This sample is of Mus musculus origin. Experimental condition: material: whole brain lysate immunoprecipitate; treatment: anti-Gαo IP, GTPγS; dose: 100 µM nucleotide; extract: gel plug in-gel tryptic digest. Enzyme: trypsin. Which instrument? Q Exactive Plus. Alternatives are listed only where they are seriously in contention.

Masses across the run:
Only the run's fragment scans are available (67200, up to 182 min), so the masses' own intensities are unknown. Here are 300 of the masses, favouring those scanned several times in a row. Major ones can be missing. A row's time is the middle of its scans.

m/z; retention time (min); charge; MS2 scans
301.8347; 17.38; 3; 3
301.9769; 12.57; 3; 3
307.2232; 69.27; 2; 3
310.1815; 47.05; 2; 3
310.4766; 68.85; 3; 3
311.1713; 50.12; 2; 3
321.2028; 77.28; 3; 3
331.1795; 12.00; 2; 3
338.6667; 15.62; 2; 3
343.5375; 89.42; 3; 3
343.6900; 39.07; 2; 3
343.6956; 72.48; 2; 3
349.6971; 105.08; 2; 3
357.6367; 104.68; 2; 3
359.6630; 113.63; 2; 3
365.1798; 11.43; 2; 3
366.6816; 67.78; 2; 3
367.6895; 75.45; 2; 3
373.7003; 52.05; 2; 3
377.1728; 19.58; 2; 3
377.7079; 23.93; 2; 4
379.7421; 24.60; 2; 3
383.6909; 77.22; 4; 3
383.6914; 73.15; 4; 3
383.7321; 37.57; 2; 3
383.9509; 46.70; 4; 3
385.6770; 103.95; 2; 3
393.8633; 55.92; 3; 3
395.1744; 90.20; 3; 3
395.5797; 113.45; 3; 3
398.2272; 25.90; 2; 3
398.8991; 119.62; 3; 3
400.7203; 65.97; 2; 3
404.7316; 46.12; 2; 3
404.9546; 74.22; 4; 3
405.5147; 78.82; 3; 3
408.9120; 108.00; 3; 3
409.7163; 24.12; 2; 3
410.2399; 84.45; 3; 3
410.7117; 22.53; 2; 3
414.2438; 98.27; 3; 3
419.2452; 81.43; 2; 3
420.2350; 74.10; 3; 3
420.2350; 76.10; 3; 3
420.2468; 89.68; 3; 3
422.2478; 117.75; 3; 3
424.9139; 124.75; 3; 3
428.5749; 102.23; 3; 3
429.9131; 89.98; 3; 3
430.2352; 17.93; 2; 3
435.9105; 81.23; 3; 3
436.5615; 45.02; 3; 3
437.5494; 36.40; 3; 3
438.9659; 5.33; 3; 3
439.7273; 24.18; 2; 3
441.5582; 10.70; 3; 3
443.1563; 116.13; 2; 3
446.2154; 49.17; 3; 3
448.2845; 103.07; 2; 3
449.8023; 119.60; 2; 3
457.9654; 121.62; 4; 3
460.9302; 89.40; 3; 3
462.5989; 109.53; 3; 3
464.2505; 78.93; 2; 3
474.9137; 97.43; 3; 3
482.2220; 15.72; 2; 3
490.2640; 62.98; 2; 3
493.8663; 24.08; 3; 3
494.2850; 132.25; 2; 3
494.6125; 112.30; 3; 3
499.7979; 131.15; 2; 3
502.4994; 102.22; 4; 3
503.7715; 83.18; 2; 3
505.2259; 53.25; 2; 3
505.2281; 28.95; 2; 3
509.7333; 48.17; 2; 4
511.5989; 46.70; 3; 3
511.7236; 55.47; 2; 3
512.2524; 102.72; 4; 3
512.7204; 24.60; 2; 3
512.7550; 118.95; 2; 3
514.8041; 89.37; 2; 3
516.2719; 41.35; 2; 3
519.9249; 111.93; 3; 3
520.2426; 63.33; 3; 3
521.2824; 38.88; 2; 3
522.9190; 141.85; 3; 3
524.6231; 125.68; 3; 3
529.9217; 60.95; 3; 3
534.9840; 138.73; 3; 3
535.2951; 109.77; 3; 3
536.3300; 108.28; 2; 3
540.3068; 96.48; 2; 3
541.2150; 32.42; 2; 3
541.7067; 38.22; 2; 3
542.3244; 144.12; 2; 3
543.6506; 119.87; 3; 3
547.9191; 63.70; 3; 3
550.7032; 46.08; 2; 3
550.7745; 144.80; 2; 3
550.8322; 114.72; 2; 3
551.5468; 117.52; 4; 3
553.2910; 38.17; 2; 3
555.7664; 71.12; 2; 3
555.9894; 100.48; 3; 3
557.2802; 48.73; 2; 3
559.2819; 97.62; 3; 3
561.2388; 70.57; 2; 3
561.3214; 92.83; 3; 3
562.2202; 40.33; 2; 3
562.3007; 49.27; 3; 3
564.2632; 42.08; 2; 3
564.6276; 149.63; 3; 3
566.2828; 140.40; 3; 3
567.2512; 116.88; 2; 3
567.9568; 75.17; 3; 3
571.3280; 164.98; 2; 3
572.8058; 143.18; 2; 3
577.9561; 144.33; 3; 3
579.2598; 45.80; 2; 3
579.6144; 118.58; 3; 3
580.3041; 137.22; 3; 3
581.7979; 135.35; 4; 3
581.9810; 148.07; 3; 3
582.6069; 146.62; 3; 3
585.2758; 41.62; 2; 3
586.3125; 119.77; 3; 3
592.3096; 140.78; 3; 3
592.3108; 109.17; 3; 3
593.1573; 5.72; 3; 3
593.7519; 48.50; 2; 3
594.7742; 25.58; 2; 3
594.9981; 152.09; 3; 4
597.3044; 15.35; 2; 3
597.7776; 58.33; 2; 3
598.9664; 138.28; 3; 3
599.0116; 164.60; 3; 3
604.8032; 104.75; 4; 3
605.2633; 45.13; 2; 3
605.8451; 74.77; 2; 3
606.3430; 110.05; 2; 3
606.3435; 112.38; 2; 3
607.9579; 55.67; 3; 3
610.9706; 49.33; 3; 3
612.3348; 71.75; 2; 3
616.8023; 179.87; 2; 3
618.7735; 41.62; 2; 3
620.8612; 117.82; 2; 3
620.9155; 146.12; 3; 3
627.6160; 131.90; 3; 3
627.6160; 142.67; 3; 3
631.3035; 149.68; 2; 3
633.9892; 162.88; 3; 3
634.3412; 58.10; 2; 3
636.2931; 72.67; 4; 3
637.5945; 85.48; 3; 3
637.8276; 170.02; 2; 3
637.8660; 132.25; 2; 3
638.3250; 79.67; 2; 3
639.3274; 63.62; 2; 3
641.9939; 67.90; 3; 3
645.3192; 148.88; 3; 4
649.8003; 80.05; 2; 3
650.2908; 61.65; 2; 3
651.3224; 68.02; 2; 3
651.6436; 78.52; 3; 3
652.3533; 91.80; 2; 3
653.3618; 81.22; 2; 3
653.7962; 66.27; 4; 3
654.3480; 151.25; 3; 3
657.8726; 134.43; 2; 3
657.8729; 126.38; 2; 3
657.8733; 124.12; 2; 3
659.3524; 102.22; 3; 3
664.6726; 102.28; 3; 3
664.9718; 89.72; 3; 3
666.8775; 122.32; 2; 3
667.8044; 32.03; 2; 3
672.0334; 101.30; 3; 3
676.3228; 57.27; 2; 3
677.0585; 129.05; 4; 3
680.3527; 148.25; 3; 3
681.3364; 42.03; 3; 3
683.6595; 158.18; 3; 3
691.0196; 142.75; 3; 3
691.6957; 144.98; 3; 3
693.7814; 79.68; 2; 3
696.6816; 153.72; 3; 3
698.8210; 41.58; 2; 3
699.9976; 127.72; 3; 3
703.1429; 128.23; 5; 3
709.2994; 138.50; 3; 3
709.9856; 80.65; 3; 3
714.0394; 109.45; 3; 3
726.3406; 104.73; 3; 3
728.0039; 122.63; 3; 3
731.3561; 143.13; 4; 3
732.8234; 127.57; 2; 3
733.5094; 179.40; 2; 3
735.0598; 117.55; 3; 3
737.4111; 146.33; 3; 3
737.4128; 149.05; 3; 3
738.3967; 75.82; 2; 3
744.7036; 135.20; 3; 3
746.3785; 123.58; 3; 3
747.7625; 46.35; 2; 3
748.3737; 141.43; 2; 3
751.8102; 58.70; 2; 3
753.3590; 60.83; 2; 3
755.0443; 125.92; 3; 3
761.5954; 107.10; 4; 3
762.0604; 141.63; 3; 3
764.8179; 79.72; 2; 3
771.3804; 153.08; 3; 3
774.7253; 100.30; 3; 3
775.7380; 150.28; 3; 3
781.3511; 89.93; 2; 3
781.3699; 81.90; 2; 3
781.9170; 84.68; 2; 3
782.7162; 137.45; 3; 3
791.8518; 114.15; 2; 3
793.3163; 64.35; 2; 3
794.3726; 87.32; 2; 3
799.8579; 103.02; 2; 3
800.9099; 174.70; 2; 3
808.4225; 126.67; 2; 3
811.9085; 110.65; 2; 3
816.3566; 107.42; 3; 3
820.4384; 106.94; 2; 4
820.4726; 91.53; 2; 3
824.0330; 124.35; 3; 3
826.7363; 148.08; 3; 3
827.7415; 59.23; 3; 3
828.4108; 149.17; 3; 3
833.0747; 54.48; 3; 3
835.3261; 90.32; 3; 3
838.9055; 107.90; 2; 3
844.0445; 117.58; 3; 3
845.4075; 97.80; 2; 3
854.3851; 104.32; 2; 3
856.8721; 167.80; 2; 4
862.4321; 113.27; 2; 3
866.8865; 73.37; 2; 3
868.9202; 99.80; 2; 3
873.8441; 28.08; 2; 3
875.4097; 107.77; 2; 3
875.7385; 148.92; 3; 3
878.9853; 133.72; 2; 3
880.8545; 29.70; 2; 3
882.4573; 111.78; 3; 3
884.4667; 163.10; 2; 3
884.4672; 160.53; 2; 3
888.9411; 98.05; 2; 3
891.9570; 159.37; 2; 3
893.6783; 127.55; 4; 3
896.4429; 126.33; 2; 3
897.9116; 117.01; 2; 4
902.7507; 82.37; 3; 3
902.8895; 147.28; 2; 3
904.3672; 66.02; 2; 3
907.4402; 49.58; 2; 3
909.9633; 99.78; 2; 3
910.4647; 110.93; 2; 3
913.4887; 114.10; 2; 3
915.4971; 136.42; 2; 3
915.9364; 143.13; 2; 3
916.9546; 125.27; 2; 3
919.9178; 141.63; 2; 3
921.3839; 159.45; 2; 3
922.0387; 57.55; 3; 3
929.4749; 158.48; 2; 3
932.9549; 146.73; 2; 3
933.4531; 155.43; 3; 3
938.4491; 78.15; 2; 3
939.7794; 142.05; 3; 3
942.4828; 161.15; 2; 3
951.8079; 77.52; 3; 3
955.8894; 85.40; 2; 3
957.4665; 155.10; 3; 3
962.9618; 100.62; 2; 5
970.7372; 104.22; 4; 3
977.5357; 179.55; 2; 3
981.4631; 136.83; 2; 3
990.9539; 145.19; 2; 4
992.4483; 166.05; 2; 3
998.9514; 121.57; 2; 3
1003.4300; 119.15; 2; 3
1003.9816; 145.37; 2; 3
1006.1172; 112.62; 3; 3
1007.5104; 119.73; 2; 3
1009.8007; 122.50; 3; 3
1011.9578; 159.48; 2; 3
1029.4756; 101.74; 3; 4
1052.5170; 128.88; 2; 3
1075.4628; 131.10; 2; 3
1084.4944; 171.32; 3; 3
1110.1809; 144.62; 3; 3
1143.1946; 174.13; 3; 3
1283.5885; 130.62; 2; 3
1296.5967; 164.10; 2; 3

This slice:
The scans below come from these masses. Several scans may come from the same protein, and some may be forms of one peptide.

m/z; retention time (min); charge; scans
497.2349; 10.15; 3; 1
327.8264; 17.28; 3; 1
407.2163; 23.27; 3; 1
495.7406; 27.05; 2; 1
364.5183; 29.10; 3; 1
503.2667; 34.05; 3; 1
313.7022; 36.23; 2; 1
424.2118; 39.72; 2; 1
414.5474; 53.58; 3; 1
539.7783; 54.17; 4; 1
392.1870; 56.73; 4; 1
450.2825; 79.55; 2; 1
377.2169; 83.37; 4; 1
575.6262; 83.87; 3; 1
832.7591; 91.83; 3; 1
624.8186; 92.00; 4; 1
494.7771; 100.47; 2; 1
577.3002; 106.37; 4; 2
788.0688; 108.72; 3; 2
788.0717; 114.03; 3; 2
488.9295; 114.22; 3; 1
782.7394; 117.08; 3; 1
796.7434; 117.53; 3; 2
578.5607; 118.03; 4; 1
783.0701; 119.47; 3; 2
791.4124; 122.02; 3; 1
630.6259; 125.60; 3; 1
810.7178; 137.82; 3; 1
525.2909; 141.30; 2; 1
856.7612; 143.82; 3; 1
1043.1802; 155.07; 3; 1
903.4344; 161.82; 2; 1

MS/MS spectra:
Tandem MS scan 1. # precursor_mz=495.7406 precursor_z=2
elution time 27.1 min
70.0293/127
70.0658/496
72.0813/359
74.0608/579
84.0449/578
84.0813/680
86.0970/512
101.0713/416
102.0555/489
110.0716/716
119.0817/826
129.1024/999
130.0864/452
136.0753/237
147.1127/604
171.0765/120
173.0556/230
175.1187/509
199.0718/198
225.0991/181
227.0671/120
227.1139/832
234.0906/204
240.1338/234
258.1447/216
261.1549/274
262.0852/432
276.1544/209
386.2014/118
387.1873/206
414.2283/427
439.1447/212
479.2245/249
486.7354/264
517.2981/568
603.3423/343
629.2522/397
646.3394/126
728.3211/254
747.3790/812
Assignments:
y1	147.1127
y2	276.1544
y4	517.2981
y5	646.3394
y6	747.3790
y1-H2O	129.1024
y1-NH3	130.0864
y2-H2O	258.1447
y3-H2O	386.2014
y3-NH3	387.1873
b2-NH3	227.0671
a1	101.0713
p-H2O²⁺	486.7354
imm. T	74.0608
imm. E-H2O	84.0449
imm. K-NH3	84.0813
imm. L/I	86.0970
imm. E	102.0555
Proposed peptide: QDTELQEK (almost certain)
Protein: Centrosomal protein of 170 kDa (Cep170, Q6A065)

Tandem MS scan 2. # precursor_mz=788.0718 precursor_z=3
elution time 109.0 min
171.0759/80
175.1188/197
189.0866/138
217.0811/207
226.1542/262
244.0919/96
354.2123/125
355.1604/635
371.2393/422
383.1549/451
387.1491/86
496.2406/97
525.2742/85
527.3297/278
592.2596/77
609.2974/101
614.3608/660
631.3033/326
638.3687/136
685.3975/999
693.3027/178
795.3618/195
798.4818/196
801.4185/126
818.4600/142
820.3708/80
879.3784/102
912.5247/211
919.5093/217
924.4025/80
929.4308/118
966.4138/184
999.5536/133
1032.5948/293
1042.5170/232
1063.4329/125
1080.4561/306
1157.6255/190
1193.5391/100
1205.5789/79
Assignments:
y1	175.1188
y3	371.2393
y5	527.3297
y6	614.3608
y7	685.3975
y8	798.4818
y9	912.5247
y10	999.5536
y12	1157.6255
b2	217.0811
b8	929.4308
b9	1042.5170
b10	1205.5789
y3-NH3	354.2123
b4-H2O	387.1491
a2	189.0866
int. PK	226.1542
int. PKPW(ox)I	638.3687
Proposed peptide: SETSPKPW(ox)IYGTSNLASGVPVR (about even) or SETSP(ox)KPWIYGTSNLASGVPVR (less likely) or SETSPKP(ox)WIYGTSNLASGVPVR (less likely)
Protein: Immunoglobulin kappa variable 4-53 (Igkv4-53, A0A0G2JFC6), if the peptide is right

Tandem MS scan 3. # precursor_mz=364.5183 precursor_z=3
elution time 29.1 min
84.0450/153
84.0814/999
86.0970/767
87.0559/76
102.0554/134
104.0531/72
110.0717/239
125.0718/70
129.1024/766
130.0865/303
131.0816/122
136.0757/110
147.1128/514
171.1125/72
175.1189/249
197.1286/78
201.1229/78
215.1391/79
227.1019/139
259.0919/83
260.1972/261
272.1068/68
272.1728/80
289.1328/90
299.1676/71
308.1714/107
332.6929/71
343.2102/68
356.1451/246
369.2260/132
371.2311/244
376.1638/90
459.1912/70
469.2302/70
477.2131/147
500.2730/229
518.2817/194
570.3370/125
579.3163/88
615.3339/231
Assignments:
y1	147.1128
y2	260.1972
y4	518.2817
y5	615.3339
y5²⁺	308.1714
b2	289.1328
b3	376.1638
b4	477.2131
y1-H2O	129.1024
y1-NH3	130.0865
y3-H2O	371.2311
y4-H2O	500.2730
y5-H2O²⁺	299.1676
b2-NH3	272.1068
int. PE	227.1019
int. EE	259.0919
int. PEE	356.1451
int. PEEI	469.2302
imm. E-H2O	84.0450
imm. K-NH3	84.0814
imm. L/I	86.0970
imm. E	102.0554
Proposed peptide: KC(cam)STPEEIK (almost certain)
Protein: Destrin (Dstn, Q9R0P5)

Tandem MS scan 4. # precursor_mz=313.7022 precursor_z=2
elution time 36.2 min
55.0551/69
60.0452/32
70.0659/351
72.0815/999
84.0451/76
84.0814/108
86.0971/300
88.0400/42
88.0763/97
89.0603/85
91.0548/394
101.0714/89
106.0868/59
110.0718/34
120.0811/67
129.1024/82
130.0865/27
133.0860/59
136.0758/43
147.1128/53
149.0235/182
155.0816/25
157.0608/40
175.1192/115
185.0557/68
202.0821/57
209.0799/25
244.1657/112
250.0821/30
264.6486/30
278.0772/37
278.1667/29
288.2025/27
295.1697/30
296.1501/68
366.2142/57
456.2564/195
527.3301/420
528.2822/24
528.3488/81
Assignments: no assignments
Proposed peptide: no reliable match

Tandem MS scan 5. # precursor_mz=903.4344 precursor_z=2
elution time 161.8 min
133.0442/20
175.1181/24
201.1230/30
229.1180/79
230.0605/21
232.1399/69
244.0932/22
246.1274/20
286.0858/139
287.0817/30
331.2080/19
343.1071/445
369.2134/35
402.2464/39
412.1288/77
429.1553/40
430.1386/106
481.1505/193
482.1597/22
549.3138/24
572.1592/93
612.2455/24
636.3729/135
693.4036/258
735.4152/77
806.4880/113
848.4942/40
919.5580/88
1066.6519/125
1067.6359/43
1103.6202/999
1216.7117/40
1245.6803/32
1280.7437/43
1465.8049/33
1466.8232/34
Assignments:
y1	175.1181
y2	232.1399
y3	331.2080
y4	402.2464
y5	549.3138
y7	735.4152
y8	848.4942
y11	1103.6202
y12	1216.7117
b3	286.0858
b4	343.1071
b5	430.1386
b5-H2O	412.1288
b6-H2O	572.1592
int. IPSA	369.2134
imm. C(cam)	133.0442
Proposed peptide: C(pyrocam)AAGSC(cam)IPSAIVSFAVGR (more likely than not)
Protein: Membrane protein MLC1 (Mlc1, Q8VHK5), if the peptide is right

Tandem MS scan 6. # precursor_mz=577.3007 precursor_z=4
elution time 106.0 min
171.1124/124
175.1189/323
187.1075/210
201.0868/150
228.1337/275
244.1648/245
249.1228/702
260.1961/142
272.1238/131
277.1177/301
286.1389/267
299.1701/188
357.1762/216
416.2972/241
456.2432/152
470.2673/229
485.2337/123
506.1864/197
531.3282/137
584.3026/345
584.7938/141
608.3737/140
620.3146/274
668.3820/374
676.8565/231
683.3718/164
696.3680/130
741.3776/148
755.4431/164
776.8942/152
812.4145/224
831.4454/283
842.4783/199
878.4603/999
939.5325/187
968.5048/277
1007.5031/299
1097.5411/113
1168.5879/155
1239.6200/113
Assignments:
y1	175.1189
y3	416.2972
y4	531.3282
y5	668.3820
y6	831.4454
y7	968.5048
y8	1097.5411
y9	1168.5879
y9²⁺	584.7938
y10	1239.6200
y10²⁺	620.3146
y11²⁺	676.8565
y12²⁺	741.3776
y13²⁺	776.8942
y14²⁺	812.4145
b2	228.1337
b3	299.1701
b6	584.3026
b7	683.3718
int. AV	171.1124
int. AE	201.0868
int. AAE	272.1238
int. AVD	286.1389
int. AVDA	357.1762
Proposed peptide: VQAVDAVAAELAAEHYHDIKR (almost certain)
Protein: Spectrin beta chain (Sptbn2, Q68FG2)

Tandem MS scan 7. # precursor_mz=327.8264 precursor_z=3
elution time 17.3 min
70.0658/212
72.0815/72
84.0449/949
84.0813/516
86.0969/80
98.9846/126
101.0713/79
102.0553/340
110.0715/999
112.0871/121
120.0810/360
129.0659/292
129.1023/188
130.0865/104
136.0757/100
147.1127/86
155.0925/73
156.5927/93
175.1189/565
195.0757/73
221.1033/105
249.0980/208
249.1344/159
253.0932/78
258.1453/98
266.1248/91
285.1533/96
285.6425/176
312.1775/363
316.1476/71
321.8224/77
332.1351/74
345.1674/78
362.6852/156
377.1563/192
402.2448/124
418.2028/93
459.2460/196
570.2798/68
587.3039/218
Assignments:
y1	175.1189
y2	312.1775
y2²⁺	156.5927
y3	459.2460
y4	587.3039
y5²⁺	362.6852
y4-NH3	570.2798
y4-NH3²⁺	285.6425
y6-NH3²⁺	418.2028
b3-H2O	377.1563
a1	102.0553
p-H2O³⁺	321.8224
int. QH	266.1248
imm. E-H2O	84.0449
imm. Q	101.0713
imm. H	110.0715
imm. R-NH3	112.0871
imm. F	120.0810
Proposed peptide: EQHQFHR (almost certain)
Protein: Spectrin beta chain (Sptbn2, Q68FG2)

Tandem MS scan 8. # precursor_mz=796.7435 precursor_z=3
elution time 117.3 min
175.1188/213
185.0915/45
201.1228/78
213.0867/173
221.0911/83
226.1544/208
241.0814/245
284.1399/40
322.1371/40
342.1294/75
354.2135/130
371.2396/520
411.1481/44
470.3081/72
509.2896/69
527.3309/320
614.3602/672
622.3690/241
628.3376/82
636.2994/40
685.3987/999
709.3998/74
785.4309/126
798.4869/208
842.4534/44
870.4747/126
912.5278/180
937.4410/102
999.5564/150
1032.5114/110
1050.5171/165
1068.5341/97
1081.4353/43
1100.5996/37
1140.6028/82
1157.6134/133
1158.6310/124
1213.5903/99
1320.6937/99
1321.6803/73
Assignments:
y1	175.1188
y3	371.2396
y4	470.3081
y5	527.3309
y6	614.3602
y7	685.3987
y8	798.4869
y9	912.5278
y10	999.5564
y11	1100.5996
y12	1157.6134
y13	1320.6937
b9	1068.5341
y3-NH3	354.2135
y12-NH3	1140.6028
b2-H2O	241.0814
b3-H2O	342.1294
b8-H2O	937.4410
b9-H2O	1050.5171
b10-H2O	1213.5903
b11-NH3²⁺	636.2994
int. SP	185.0915
int. YG	221.0911
int. PK	226.1544
int. PW	284.1399
int. YGT	322.1371
int. PKPW	509.2896
int. PKPWI	622.3690
int. PKPWIY	785.4309
Proposed peptide: (ac)-SETSPKPWIYGTSNLASGVPVR (highly likely)
Protein: Immunoglobulin kappa variable 4-53 (Igkv4-53, A0A0G2JFC6)

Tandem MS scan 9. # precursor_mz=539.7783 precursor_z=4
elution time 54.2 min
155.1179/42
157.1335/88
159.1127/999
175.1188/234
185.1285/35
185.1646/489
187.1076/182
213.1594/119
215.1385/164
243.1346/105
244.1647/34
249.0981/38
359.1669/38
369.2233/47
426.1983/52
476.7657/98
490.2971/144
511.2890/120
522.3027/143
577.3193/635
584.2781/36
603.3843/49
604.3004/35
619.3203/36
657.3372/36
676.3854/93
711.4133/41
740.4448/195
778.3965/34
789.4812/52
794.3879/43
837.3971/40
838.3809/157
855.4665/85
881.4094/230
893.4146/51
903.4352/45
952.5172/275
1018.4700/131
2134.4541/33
Assignments:
y1	175.1188
y4	490.2971
y5	603.3843
y6	740.4448
y7	855.4665
y8	952.5172
y8²⁺	476.7657
y17³⁺	657.3372
b2	187.1076
a2	159.1127
int. LT	215.1385
int. DSR	359.1669
int. QPAE	426.1983
Proposed peptide: SVDSRPQPAEHPDHLTITR (highly likely)
Protein: Centrosomal protein of 170 kDa (Cep170, Q6A065)

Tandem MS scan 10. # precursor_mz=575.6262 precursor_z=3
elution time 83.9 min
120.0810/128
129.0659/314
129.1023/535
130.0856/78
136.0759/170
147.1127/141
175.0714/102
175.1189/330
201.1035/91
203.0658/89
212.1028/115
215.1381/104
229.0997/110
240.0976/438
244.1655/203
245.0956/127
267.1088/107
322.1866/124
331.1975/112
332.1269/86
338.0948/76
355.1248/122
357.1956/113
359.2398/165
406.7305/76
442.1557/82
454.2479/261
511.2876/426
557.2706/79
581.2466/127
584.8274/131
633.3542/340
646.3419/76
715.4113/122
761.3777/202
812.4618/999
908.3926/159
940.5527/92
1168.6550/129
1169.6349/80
Assignments:
y1	175.1189
y3	359.2398
y7	715.4113
y8	812.4618
y8²⁺	406.7305
y9	940.5527
y11	1168.6550
y11²⁺	584.8274
y12²⁺	633.3542
b2-H2O	240.0976
b3-H2O	355.1248
b4-H2O	442.1557
int. GA	129.0659
int. DS-CO	175.0714
int. PM-CO	201.1035
int. DS	203.0658
int. PM	229.0997
int. PMK	357.1956
int. PPMK	454.2479
Proposed peptide: EQDSPPMKPGALDAIR (highly likely)
Protein: Reticulon-1 (Rtn1, Q8K0T0)

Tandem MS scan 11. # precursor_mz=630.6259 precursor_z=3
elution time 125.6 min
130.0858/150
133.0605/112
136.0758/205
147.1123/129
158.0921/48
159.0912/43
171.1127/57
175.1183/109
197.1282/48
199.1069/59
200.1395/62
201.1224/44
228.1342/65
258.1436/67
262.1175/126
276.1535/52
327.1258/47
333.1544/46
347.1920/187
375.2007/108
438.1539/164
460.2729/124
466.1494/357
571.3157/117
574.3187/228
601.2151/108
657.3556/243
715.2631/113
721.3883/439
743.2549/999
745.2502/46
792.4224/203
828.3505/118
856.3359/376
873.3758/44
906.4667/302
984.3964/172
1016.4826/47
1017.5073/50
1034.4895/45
Assignments: no assignments
Proposed peptide: no confident match

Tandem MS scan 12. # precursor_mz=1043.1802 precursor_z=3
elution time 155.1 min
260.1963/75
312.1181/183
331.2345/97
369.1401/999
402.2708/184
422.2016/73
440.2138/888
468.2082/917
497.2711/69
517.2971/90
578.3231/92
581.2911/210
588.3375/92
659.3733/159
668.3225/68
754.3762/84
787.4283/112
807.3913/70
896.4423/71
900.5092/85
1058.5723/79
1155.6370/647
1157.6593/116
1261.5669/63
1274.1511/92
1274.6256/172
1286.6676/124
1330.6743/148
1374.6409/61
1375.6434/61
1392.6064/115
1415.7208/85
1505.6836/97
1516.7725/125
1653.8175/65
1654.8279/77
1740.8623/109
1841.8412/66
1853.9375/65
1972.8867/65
Assignments:
y2	260.1963
y3	331.2345
y4	402.2708
y5	517.2971
y6	588.3375
y7	659.3733
y8	787.4283
y9	900.5092
y11	1058.5723
y12	1155.6370
y12²⁺	578.3231
y13	1286.6676
y14	1415.7208
y15	1516.7725
y16	1653.8175
y17	1740.8623
y18	1853.9375
y25²⁺	1330.6743
b3	312.1181
b4	369.1401
b5	468.2082
b6	581.2911
b7	668.3225
b17	1841.8412
b18	1972.8867
a5	440.2138
int. PGTLQ	497.2711
y16 M+1	1654.8279
Proposed peptide: (pyro)-QAEGVLSSQEYVLSHTEMPGTLQAADAAIK (almost certain)
Protein: Spectrin beta chain (Sptbn2, Q68FG2)

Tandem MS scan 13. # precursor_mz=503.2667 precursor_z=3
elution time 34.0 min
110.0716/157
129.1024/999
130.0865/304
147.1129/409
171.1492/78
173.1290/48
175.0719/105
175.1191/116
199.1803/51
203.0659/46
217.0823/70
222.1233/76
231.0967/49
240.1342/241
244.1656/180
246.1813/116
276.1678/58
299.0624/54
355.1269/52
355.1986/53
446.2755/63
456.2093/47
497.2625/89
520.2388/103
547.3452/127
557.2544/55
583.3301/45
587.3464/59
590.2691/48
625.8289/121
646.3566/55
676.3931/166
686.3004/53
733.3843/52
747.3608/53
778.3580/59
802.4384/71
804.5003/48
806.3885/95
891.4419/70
Assignments:
y1	147.1129
y2	246.1813
y5	547.3452
y6	676.3931
y11²⁺	625.8289
y1-H2O	129.1024
y1-NH3	130.0865
b2-H2O	240.1342
b4-H2O	456.2093
b5-H2O	557.2544
b6-H2O	686.3004
p-H2O³⁺	497.2625
Proposed peptide: EKSETEKETSLVK (highly likely)
Protein: Centrosomal protein of 170 kDa (Cep170, Q6A065)

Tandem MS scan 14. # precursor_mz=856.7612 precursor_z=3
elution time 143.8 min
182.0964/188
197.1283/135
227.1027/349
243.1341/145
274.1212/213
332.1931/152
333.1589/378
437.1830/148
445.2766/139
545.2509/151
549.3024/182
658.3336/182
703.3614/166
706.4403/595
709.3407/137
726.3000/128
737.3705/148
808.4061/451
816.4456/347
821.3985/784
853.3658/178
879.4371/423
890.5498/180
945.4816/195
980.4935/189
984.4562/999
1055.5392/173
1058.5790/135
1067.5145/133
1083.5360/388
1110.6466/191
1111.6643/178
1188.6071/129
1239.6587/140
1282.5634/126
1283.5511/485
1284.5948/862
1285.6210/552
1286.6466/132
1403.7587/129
Assignments:
y3	332.1931
y4	445.2766
y6	703.3614
y7	816.4456
y8	945.4816
y9	1058.5790
b4	545.2509
b5	658.3336
b6	821.3985
b7	984.4562
b8	1083.5360
b10	1284.5948
a8	1055.5392
int. PE	227.1027
int. EL	243.1341
int. LC(cam)	274.1212
Proposed peptide: RLC(cam)DLYYVNSPELELEELNAK (almost certain)
Protein: [Pyruvate dehydrogenase (acetyl-transferring)] kinase isozyme 1, mitochondrial (Pdk1, Q8BFP9)

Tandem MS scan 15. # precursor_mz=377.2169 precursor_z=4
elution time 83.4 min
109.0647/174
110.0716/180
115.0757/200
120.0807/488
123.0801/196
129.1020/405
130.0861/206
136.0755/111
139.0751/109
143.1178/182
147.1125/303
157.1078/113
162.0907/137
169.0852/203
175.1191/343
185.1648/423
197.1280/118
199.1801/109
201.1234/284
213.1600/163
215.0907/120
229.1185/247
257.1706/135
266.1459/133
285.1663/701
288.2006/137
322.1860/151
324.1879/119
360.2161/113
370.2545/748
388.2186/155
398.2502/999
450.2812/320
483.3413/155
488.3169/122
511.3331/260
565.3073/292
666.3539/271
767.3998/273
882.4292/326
Assignments:
y1	175.1191
y2	322.1860
y3	450.2812
y4	565.3073
y5	666.3539
y6	767.3998
y7	882.4292
b2	285.1663
b3	398.2502
b4	511.3331
y1-H2O	157.1078
a2	257.1706
a3	370.2545
a4	483.3413
int. LD-CO	201.1234
int. LD	229.1185
imm. F	120.0807
Proposed peptide: RQLLLDTTDKFR (almost certain)
Protein: Spectrin beta chain (Sptbn2, Q68FG2)

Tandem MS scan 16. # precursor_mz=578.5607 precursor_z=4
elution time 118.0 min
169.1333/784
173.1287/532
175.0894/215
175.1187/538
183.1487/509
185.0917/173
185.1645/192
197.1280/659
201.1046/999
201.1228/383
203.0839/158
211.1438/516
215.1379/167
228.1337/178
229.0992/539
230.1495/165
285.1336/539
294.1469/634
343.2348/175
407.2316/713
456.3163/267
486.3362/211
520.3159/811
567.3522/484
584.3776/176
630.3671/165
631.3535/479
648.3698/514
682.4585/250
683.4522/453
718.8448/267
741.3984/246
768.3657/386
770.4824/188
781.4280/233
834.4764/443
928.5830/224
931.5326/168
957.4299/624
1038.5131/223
Assignments:
y2	294.1469
y3	407.2316
y4	520.3159
y5	648.3698
y7	834.4764
y8	931.5326
y13²⁺	741.3984
b2	211.1438
y2-CH4SO	230.1495
y3-CH4SO	343.2348
y4-CH4SO	456.3163
y5-CH4SO	584.3776
y5-NH3	631.3535
a2	183.1487
Proposed peptide: LPMASSLEHGKDLPSVQLLM(ox)K with an M+1 precursor (highly likely)
Protein: Spectrin beta chain (Sptbn2, Q68FG2)

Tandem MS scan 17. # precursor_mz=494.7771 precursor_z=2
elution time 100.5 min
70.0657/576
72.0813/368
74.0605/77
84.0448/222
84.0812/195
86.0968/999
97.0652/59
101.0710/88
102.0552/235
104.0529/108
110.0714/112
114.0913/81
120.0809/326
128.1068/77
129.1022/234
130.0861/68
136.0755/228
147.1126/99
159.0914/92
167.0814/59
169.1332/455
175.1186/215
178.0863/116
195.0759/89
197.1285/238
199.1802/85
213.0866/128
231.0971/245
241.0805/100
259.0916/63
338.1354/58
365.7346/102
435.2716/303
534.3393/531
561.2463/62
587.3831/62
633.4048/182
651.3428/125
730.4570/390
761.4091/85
Assignments:
y1	175.1186
y3	435.2716
y4	534.3393
y5	633.4048
y6	730.4570
y6²⁺	365.7346
b2	259.0916
b2-H2O	241.0805
b3-H2O	338.1354
a1	102.0552
a2	231.0971
int. PV-CO	169.1332
int. PV	197.1285
imm. P	70.0657
imm. V	72.0813
imm. E-H2O	84.0448
imm. L/I	86.0968
imm. F	120.0809
Proposed peptide: EEPVVFLR (almost certain)
Protein: Paladin (Pald1, P70261)

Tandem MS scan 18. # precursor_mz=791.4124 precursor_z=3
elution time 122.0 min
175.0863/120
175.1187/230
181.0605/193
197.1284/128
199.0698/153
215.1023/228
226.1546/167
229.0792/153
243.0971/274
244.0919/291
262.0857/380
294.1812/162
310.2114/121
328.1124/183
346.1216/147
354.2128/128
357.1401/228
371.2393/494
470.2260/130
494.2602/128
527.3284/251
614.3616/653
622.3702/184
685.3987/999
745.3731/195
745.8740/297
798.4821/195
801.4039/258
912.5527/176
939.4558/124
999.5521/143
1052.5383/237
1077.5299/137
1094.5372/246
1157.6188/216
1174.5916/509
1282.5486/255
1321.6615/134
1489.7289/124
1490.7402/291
Against scan 8, the neutral mass is about 15.99 Da lighter. Shared peaks include that scan's y1, y3, y5, y6, y7, y8, y10 and y12. Shifted by that mass: scan 8's b9 to 1052.5383.
Assignments:
y1	175.1187
y3	371.2393
y5	527.3284
y6	614.3616
y7	685.3987
y8	798.4821
y10	999.5521
y12	1157.6188
b2	243.0971
b8	939.4558
b8²⁺	470.2260
b9	1052.5383
y3-NH3	354.2128
a2	215.1023
int. VP	197.1284
int. PK	226.1546
int. PKPWI	622.3702
Proposed peptide: (+26)-SETSPKPWIYGTSNLASGVPVR (more likely than not)
Protein: Immunoglobulin kappa variable 4-53 (Igkv4-53, A0A0G2JFC6), if the peptide is right

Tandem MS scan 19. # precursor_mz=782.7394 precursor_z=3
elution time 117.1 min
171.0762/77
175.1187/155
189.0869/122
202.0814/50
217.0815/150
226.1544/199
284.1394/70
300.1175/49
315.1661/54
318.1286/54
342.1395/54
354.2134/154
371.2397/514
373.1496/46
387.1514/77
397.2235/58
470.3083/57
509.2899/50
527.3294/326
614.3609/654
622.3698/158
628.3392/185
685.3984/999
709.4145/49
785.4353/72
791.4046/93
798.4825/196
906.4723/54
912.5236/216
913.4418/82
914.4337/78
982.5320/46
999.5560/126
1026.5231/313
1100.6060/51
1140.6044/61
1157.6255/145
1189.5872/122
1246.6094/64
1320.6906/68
Compared with scan 8, this peptide measures about 42.01 Da lighter. Recurring here: that scan's y6, y7, y8, y9, y10, y11, y12 and y13. Moved by the same mass: scan 8's b9 to 1026.5231.
Assignments:
y1	175.1187
y3	371.2397
y4	470.3083
y5	527.3294
y6	614.3609
y7	685.3984
y8	798.4825
y9	912.5236
y10	999.5560
y11	1100.6060
y12	1157.6255
y13	1320.6906
b2	217.0815
b3	318.1286
b8	913.4418
b9	1026.5231
b10	1189.5872
b11	1246.6094
y3-NH3	354.2134
y10-NH3	982.5320
y12-NH3	1140.6044
b3-H2O	300.1175
b4-H2O	387.1514
a2	189.0869
int. SN	202.0814
int. PK	226.1544
int. PW	284.1394
int. SNL	315.1661
int. PWI	397.2235
int. PKPW	509.2899
int. PKPWI	622.3698
int. PKPWIY	785.4353
Proposed peptide: SETSPKPWIYGTSNLASGVPVR (almost certain)
Protein: Immunoglobulin kappa variable 4-53 (Igkv4-53, A0A0G2JFC6)

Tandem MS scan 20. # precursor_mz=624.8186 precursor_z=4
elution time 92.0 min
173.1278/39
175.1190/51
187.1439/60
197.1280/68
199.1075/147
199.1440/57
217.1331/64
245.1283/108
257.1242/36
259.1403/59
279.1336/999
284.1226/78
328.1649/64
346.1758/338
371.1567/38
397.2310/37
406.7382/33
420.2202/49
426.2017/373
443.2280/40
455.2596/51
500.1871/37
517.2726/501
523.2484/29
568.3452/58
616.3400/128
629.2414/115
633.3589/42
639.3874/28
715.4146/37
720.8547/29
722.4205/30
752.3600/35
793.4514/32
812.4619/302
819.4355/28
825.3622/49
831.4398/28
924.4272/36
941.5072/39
Assignments:
y1	175.1190
y4	420.2202
y5	517.2726
y5²⁺	259.1403
y6	616.3400
y7	715.4146
y8	812.4619
y8²⁺	406.7382
y9	941.5072
y14²⁺	720.8547
b2	199.1440
b5	455.2596
b6	568.3452
b7	639.3874
b8-H2O	722.4205
b9-H2O	793.4514
int. NAA	257.1242
int. PGE	284.1226
int. PGES	371.1567
int. PGESEE	629.2414
Proposed peptide: VVNAAIATASSAPGESEEPVVPSASR (highly likely)
Protein: Spectrin beta chain (Sptbn2, Q68FG2)

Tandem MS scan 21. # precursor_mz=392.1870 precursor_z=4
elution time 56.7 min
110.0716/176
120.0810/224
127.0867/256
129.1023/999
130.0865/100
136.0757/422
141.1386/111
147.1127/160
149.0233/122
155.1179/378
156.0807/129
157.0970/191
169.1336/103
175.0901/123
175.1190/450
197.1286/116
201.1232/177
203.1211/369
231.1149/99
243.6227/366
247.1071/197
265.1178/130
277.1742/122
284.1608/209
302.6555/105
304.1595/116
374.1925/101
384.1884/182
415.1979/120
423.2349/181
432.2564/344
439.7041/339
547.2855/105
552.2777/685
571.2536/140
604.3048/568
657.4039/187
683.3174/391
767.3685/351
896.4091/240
Assignments:
y1	175.1190
y2	304.1595
b2	197.1286
b7	767.3685
b7²⁺	384.1884
a2	169.1336
a3	284.1608
imm. H	110.0716
Proposed peptide: VPDRDSPSHSSPER (more likely than not)
Protein: Active breakpoint cluster region-related protein (Abr, A0A571BG95), if the peptide is right

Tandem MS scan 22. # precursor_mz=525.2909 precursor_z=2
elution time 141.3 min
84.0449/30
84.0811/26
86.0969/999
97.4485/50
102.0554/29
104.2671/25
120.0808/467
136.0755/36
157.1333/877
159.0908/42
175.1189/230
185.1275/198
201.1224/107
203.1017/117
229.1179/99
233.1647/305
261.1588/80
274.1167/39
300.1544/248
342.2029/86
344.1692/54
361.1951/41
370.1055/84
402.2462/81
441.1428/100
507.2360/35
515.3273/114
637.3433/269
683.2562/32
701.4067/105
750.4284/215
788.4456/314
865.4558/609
Assignments:
y1	175.1189
y2	361.1951
y4	637.3433
y5	750.4284
y6	865.4558
b2	185.1275
b3	300.1544
y2-NH3	344.1692
y3-NH3	507.2360
a2	157.1333
int. ID-CO	201.1224
int. ID	229.1179
int. IDL	342.2029
imm. L/I	86.0969
imm. Y	136.0755
imm. W	159.0908
Proposed peptide: AIDLLYWR (almost certain)
Protein: Reticulon-1 (Rtn1, Q8K0T0)

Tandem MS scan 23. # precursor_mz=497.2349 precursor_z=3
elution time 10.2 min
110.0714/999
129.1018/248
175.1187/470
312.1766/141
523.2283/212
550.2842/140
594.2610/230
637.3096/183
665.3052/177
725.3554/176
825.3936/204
Assignments:
y1	175.1187
y2	312.1766
y4	550.2842
y5	637.3096
y7	825.3936
b4	523.2283
b5	594.2610
b6	665.3052
imm. H	110.0714
Proposed peptide: HQEQAATSSTHHR (almost certain)
Protein: Centrosomal protein of 170 kDa (Cep170, Q6A065)

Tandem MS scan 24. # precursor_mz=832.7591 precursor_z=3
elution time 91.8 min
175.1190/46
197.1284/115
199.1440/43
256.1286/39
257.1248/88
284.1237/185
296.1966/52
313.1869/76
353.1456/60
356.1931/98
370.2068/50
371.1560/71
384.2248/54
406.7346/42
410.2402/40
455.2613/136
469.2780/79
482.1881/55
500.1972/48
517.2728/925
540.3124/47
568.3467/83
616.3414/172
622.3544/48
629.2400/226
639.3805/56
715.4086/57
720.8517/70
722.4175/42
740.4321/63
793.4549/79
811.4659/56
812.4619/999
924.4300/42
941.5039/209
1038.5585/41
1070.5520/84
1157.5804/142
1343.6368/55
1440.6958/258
The same neutral mass as scan 20, in a different charge state and at about the same time. Shared peaks include that scan's y1, y5, y6, y7, y8, y8²⁺, y9 and y14²⁺.
Assignments:
y1	175.1190
y5	517.2728
y6	616.3414
y7	715.4086
y8	812.4619
y8²⁺	406.7346
y9	941.5039
y10	1070.5520
y11	1157.5804
y13	1343.6368
y14	1440.6958
y14²⁺	720.8517
b2	199.1440
b3	313.1869
b4	384.2248
b5	455.2613
b6	568.3467
b7	639.3805
b8	740.4321
b9	811.4659
b7-NH3	622.3544
b8-H2O	722.4175
b9-H2O	793.4549
b12-H2O	1038.5585
int. PV	197.1284
int. SAP	256.1286
int. NAA	257.1248
int. PGE	284.1237
int. PVV	296.1966
int. VNAA	356.1931
int. NAAI	370.2068
int. PGES	371.1560
int. PGESE	500.1972
int. PGESEE	629.2400
Proposed peptide: VVNAAIATASSAPGESEEPVVPSASR (almost certain)
Protein: Spectrin beta chain (Sptbn2, Q68FG2)

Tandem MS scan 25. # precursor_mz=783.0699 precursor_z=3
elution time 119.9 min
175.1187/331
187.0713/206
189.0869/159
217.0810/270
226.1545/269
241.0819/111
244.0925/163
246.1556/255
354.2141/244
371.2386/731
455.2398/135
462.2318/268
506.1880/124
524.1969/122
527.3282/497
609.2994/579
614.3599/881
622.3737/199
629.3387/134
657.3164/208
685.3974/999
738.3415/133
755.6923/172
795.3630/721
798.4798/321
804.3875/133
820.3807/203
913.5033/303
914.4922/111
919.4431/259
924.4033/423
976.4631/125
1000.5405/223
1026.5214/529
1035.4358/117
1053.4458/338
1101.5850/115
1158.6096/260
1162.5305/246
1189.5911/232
Against scan 19, the neutral mass is about 0.99 Da heavier. The peaks in common include that scan's b9, b10, y1, y3, y5, y6, y7 and y8. Moved by the same mass: that scan's y9 to 913.5033, y10 to 1000.5405, y11 to 1101.5850, y12 to 1158.6096.
Assignments:
y1	175.1187
y3	371.2386
y5	527.3282
y6	614.3599
y7	685.3974
y8	798.4798
y9	913.5033
y10	1000.5405
y11	1101.5850
y12	1158.6096
b2	217.0810
b9	1026.5214
b10	1189.5911
y3-NH3	354.2141
y17-H2O²⁺	914.4922
a2	189.0869
int. PK	226.1545
int. PKPWI	622.3737
Proposed peptide: SETSPKPWIYGTSN(deam)LASGVPVR (almost certain)
Protein: Immunoglobulin kappa variable 4-53 (Igkv4-53, A0A0G2JFC6)

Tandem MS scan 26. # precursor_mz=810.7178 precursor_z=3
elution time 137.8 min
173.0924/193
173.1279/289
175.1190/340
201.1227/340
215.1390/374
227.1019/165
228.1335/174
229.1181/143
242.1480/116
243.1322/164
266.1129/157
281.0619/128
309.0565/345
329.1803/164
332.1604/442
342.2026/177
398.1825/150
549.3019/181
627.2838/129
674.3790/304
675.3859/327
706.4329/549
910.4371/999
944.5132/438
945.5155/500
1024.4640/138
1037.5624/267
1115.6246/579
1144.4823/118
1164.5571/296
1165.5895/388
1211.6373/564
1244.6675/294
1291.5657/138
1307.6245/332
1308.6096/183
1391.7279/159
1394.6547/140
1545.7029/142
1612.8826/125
Assignments:
y1	175.1190
y5	627.2838
y8	910.4371
y9	1024.4640
y11	1307.6245
y12	1394.6547
b2	243.1322
a2	215.1390
int. PYA	332.1604
int. PWN	398.1825
Proposed peptide: IEDPYAISFSPWNPSVHDEAR (highly likely)
Protein: AKT-interacting protein (Aktip, Q64362)

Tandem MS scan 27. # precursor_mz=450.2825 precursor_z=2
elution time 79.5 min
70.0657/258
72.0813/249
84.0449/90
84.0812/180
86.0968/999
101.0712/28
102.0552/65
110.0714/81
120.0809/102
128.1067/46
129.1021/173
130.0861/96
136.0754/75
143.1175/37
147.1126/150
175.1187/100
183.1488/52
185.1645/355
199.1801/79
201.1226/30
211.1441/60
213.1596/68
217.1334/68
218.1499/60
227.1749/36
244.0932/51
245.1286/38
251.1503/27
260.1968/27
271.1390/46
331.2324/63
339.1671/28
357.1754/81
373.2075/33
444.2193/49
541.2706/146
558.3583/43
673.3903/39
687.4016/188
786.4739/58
Assignments:
y1	147.1126
y2	218.1499
y3	331.2324
y5	558.3583
y6	687.4016
y7	786.4739
b2	213.1596
y1-H2O	129.1021
y1-NH3	130.0861
y2-NH3	201.1226
a2	185.1645
int. IL-CO	199.1801
int. IL	227.1749
int. EN	244.0932
int. ENI-H2O	339.1671
int. ENI	357.1754
imm. V	72.0813
imm. E-H2O	84.0449
imm. K-NH3	84.0812
imm. L/I	86.0968
imm. E	102.0552
Proposed peptide: LVENILAK (almost certain)
Protein: Phosphatidylinositol 3,4,5-trisphosphate-dependent Rac exchanger 1 protein (Prex1, Q69ZK0)

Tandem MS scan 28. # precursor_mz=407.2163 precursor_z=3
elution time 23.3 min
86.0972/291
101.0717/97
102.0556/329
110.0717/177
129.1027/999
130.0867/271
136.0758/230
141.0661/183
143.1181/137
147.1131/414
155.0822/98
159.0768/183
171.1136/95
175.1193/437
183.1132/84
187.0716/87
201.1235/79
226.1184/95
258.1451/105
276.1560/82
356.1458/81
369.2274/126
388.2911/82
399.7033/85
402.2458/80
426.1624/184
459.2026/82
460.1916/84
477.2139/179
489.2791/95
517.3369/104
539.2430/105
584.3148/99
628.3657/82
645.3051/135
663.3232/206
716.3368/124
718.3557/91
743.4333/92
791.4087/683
Relative to scan 3, this peptide measures about 128.09 Da heavier. Recurring here: scan 3's b4 and y1. Moved by the same mass: that scan's y2 to 388.2911 (y3 here), y5 to 743.4333 (y6 here).
Assignments:
y1	147.1131
y3	388.2911
y4	517.3369
y6	743.4333
b4	477.2139
y1-H2O	129.1027
y1-NH3	130.0867
y5-H2O	628.3657
b4-H2O	459.2026
b4-NH3	460.1916
int. PEE	356.1458
imm. L/I	86.0972
imm. E	102.0556
Proposed peptide: KC(cam)STPEEIKK (highly likely)
Protein: Destrin (Dstn, Q9R0P5)

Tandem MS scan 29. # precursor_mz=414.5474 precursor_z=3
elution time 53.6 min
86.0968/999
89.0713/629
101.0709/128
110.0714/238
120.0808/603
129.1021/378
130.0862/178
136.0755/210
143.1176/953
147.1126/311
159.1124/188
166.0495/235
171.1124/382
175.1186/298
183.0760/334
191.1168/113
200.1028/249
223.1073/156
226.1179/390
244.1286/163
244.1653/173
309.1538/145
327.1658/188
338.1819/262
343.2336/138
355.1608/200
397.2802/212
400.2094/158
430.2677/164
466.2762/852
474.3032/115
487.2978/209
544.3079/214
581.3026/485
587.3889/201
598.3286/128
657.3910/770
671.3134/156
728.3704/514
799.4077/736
Assignments:
y1	147.1126
y3	466.2762
y4	581.3026
y5	728.3704
y6	799.4077
y6²⁺	400.2094
b2	200.1028
y1-H2O	129.1021
y1-NH3	130.0862
b2-NH3	183.0760
int. GSV-H2O	226.1179
int. GSV	244.1286
imm. Q	101.0709
imm. F	120.0808
imm. Y	136.0755
Proposed peptide: AQGSVAFDYRK (almost certain)
Protein: Spectrin beta chain (Sptbn2, Q68FG2)

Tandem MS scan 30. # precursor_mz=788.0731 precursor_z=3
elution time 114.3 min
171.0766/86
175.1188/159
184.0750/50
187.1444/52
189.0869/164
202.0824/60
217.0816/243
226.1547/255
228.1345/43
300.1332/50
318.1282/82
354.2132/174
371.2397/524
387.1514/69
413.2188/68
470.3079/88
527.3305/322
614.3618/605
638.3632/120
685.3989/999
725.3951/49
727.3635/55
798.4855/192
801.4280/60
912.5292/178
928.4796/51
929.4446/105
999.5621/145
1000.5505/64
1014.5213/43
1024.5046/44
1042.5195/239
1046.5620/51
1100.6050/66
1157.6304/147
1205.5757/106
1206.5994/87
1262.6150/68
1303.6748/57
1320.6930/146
Against scan 19, this peptide measures about 16.00 Da heavier. Shared peaks include scan 19's y6, y7, y8, y9, y10, y11, y12 and y13. Shifted by that mass: scan 19's b8 to 929.4446, b9 to 1042.5195, b10 to 1205.5757, b11 to 1262.6150.
Assignments:
y1	175.1188
y3	371.2397
y4	470.3079
y5	527.3305
y6	614.3618
y7	685.3989
y8	798.4855
y9	912.5292
y10	999.5621
y11	1100.6050
y12	1157.6304
y13	1320.6930
b2	217.0816
b3	318.1282
b7	727.3635
b8	929.4446
b9	1042.5195
b10	1205.5757
b11	1262.6150
y3-NH3	354.2132
y13-NH3	1303.6748
y19-NH3²⁺	1014.5213
b4-H2O	387.1514
b9-H2O	1024.5046
a2	189.0869
int. SN	202.0824
int. PK	226.1547
int. NL	228.1345
int. PW(ox)	300.1332
int. PW(ox)I	413.2188
int. PKPW(ox)I	638.3632
int. PKPW(ox)IY	801.4280
Proposed peptide: SETSPKPW(ox)IYGTSNLASGVPVR (more likely than not)
Protein: Immunoglobulin kappa variable 4-53 (Igkv4-53, A0A0G2JFC6), if the peptide is right

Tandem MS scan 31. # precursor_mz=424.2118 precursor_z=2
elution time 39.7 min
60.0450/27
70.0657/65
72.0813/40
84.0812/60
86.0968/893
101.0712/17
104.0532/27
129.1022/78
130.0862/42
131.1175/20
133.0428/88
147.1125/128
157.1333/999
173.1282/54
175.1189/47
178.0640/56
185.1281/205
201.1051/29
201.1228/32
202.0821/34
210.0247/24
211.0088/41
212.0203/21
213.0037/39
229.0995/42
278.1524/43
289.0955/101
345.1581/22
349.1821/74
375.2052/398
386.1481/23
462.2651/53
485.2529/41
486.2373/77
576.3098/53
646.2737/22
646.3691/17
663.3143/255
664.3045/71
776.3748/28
Assignments:
y1	147.1125
y2	278.1524
y3	375.2052
y6	776.3748
b2	185.1281
b3	345.1581
y1-H2O	129.1022
y1-NH3	130.0862
y4-H2O	485.2529
y4-NH3	486.2373
y5-NH3	646.2737
a2	157.1333
int. PM-CO	201.1051
int. PM	229.0995
int. C(cam)Q	289.0955
int. C(cam)QP	386.1481
imm. P	70.0657
imm. K-NH3	84.0812
imm. L/I	86.0968
imm. Q	101.0712
imm. M	104.0532
imm. C(cam)	133.0428
Proposed peptide: ALC(cam)QPMK (almost certain)
Protein: Spectrin beta chain (Sptbn2, Q68FG2)

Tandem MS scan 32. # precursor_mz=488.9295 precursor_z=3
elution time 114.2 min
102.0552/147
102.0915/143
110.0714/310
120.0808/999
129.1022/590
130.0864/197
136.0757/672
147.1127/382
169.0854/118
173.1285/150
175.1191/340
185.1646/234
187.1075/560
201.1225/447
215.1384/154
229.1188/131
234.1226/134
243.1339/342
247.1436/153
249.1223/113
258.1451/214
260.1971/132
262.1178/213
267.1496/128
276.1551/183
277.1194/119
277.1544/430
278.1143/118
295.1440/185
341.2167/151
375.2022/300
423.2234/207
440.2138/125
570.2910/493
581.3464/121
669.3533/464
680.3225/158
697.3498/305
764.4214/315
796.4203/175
Assignments:
y1	147.1127
y2	276.1551
y3	423.2234
y4	570.2910
y5	669.3533
b2	229.1188
b6	697.3498
b7	796.4203
y1-H2O	129.1022
y1-NH3	130.0864
y2-H2O	258.1451
b6-NH3	680.3225
a2	201.1225
int. VF	247.1436
int. FE-CO	249.1223
int. FF-CO	267.1496
int. FE	277.1194
int. FF	295.1440
int. PENV	440.2138
imm. E	102.0552
imm. F	120.0808
Proposed peptide: DLKPENVVFFEK (almost certain)
Protein: SNF-related serine/threonine-protein kinase (Snrk, Q8VDU5)

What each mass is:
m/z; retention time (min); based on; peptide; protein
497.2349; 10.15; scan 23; HQEQAATSSTHHR; Cep170
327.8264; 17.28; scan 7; EQHQFHR; Sptbn2
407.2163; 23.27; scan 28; KC(cam)STPEEIKK; Dstn
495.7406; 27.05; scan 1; QDTELQEK; Cep170
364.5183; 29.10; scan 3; KC(cam)STPEEIK; Dstn
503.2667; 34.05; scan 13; EKSETEKETSLVK; Cep170
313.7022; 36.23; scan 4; unlabelled; -
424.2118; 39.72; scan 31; ALC(cam)QPMK; Sptbn2
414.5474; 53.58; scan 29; AQGSVAFDYRK; Sptbn2
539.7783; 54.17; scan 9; SVDSRPQPAEHPDHLTITR; Cep170
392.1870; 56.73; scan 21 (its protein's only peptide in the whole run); VPDRDSPSHSSPER (uncertain); Abr, if the peptide is right (rests on one peptide)
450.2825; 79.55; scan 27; LVENILAK; Prex1
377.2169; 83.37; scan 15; RQLLLDTTDKFR; Sptbn2
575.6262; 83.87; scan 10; EQDSPPMKPGALDAIR; Rtn1
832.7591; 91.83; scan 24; VVNAAIATASSAPGESEEPVVPSASR; Sptbn2
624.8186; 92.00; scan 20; VVNAAIATASSAPGESEEPVVPSASR; Sptbn2
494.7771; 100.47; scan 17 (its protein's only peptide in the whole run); EEPVVFLR; Pald1 (rests on one peptide)
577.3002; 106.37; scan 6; VQAVDAVAAELAAEHYHDIKR; Sptbn2
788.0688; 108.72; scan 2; SETSPKPW(ox)IYGTSNLASGVPVR (uncertain); Igkv4-53, if the peptide is right
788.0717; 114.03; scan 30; SETSPKPW(ox)IYGTSNLASGVPVR (uncertain); Igkv4-53, if the peptide is right
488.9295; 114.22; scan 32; DLKPENVVFFEK; Snrk
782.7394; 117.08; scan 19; SETSPKPWIYGTSNLASGVPVR; Igkv4-53
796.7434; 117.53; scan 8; (ac)-SETSPKPWIYGTSNLASGVPVR; Igkv4-53
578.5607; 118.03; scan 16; LPMASSLEHGKDLPSVQLLM(ox)K with an M+1 precursor; Sptbn2
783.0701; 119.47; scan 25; SETSPKPWIYGTSN(deam)LASGVPVR; Igkv4-53
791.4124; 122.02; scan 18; (+26)-SETSPKPWIYGTSNLASGVPVR (uncertain); Igkv4-53, if the peptide is right
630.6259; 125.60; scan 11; unlabelled; -
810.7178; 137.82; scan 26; IEDPYAISFSPWNPSVHDEAR; Aktip
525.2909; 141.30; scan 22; AIDLLYWR; Rtn1
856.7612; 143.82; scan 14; RLC(cam)DLYYVNSPELELEELNAK; Pdk1
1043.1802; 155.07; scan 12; (pyro)-QAEGVLSSQEYVLSHTEMPGTLQAADAAIK; Sptbn2
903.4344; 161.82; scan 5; C(pyrocam)AAGSC(cam)IPSAIVSFAVGR (uncertain); Mlc1, if the peptide is right

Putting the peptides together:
- Scans 1, 9, 13 and 23: 4 peptides of Centrosomal protein of 170 kDa (Cep170, Q6A065). These scans cover residues 416-428, 668-675, 722-734 and 1384-1402 of its 1588 residues.
- Scans 3 and 28: 2 peptides of Destrin (Dstn, Q9R0P5). These scans cover residues 22-31 of its 165 residues.
- Scans 6, 7, 12, 15, 16, 20, 24, 29 and 31: 8 peptides of Spectrin beta chain (Sptbn2, Q68FG2). These scans cover residues 481-501, 1183-1212, 1472-1478, 1489-1495, 1508-1528, 1900-1911, 2281-2291 and 2322-2347 of its 2388 residues.
- Scans 10 and 22: 2 peptides of Reticulon-1 (Rtn1, Q8K0T0). These scans cover residues 484-499 and 593-600 of its 780 residues.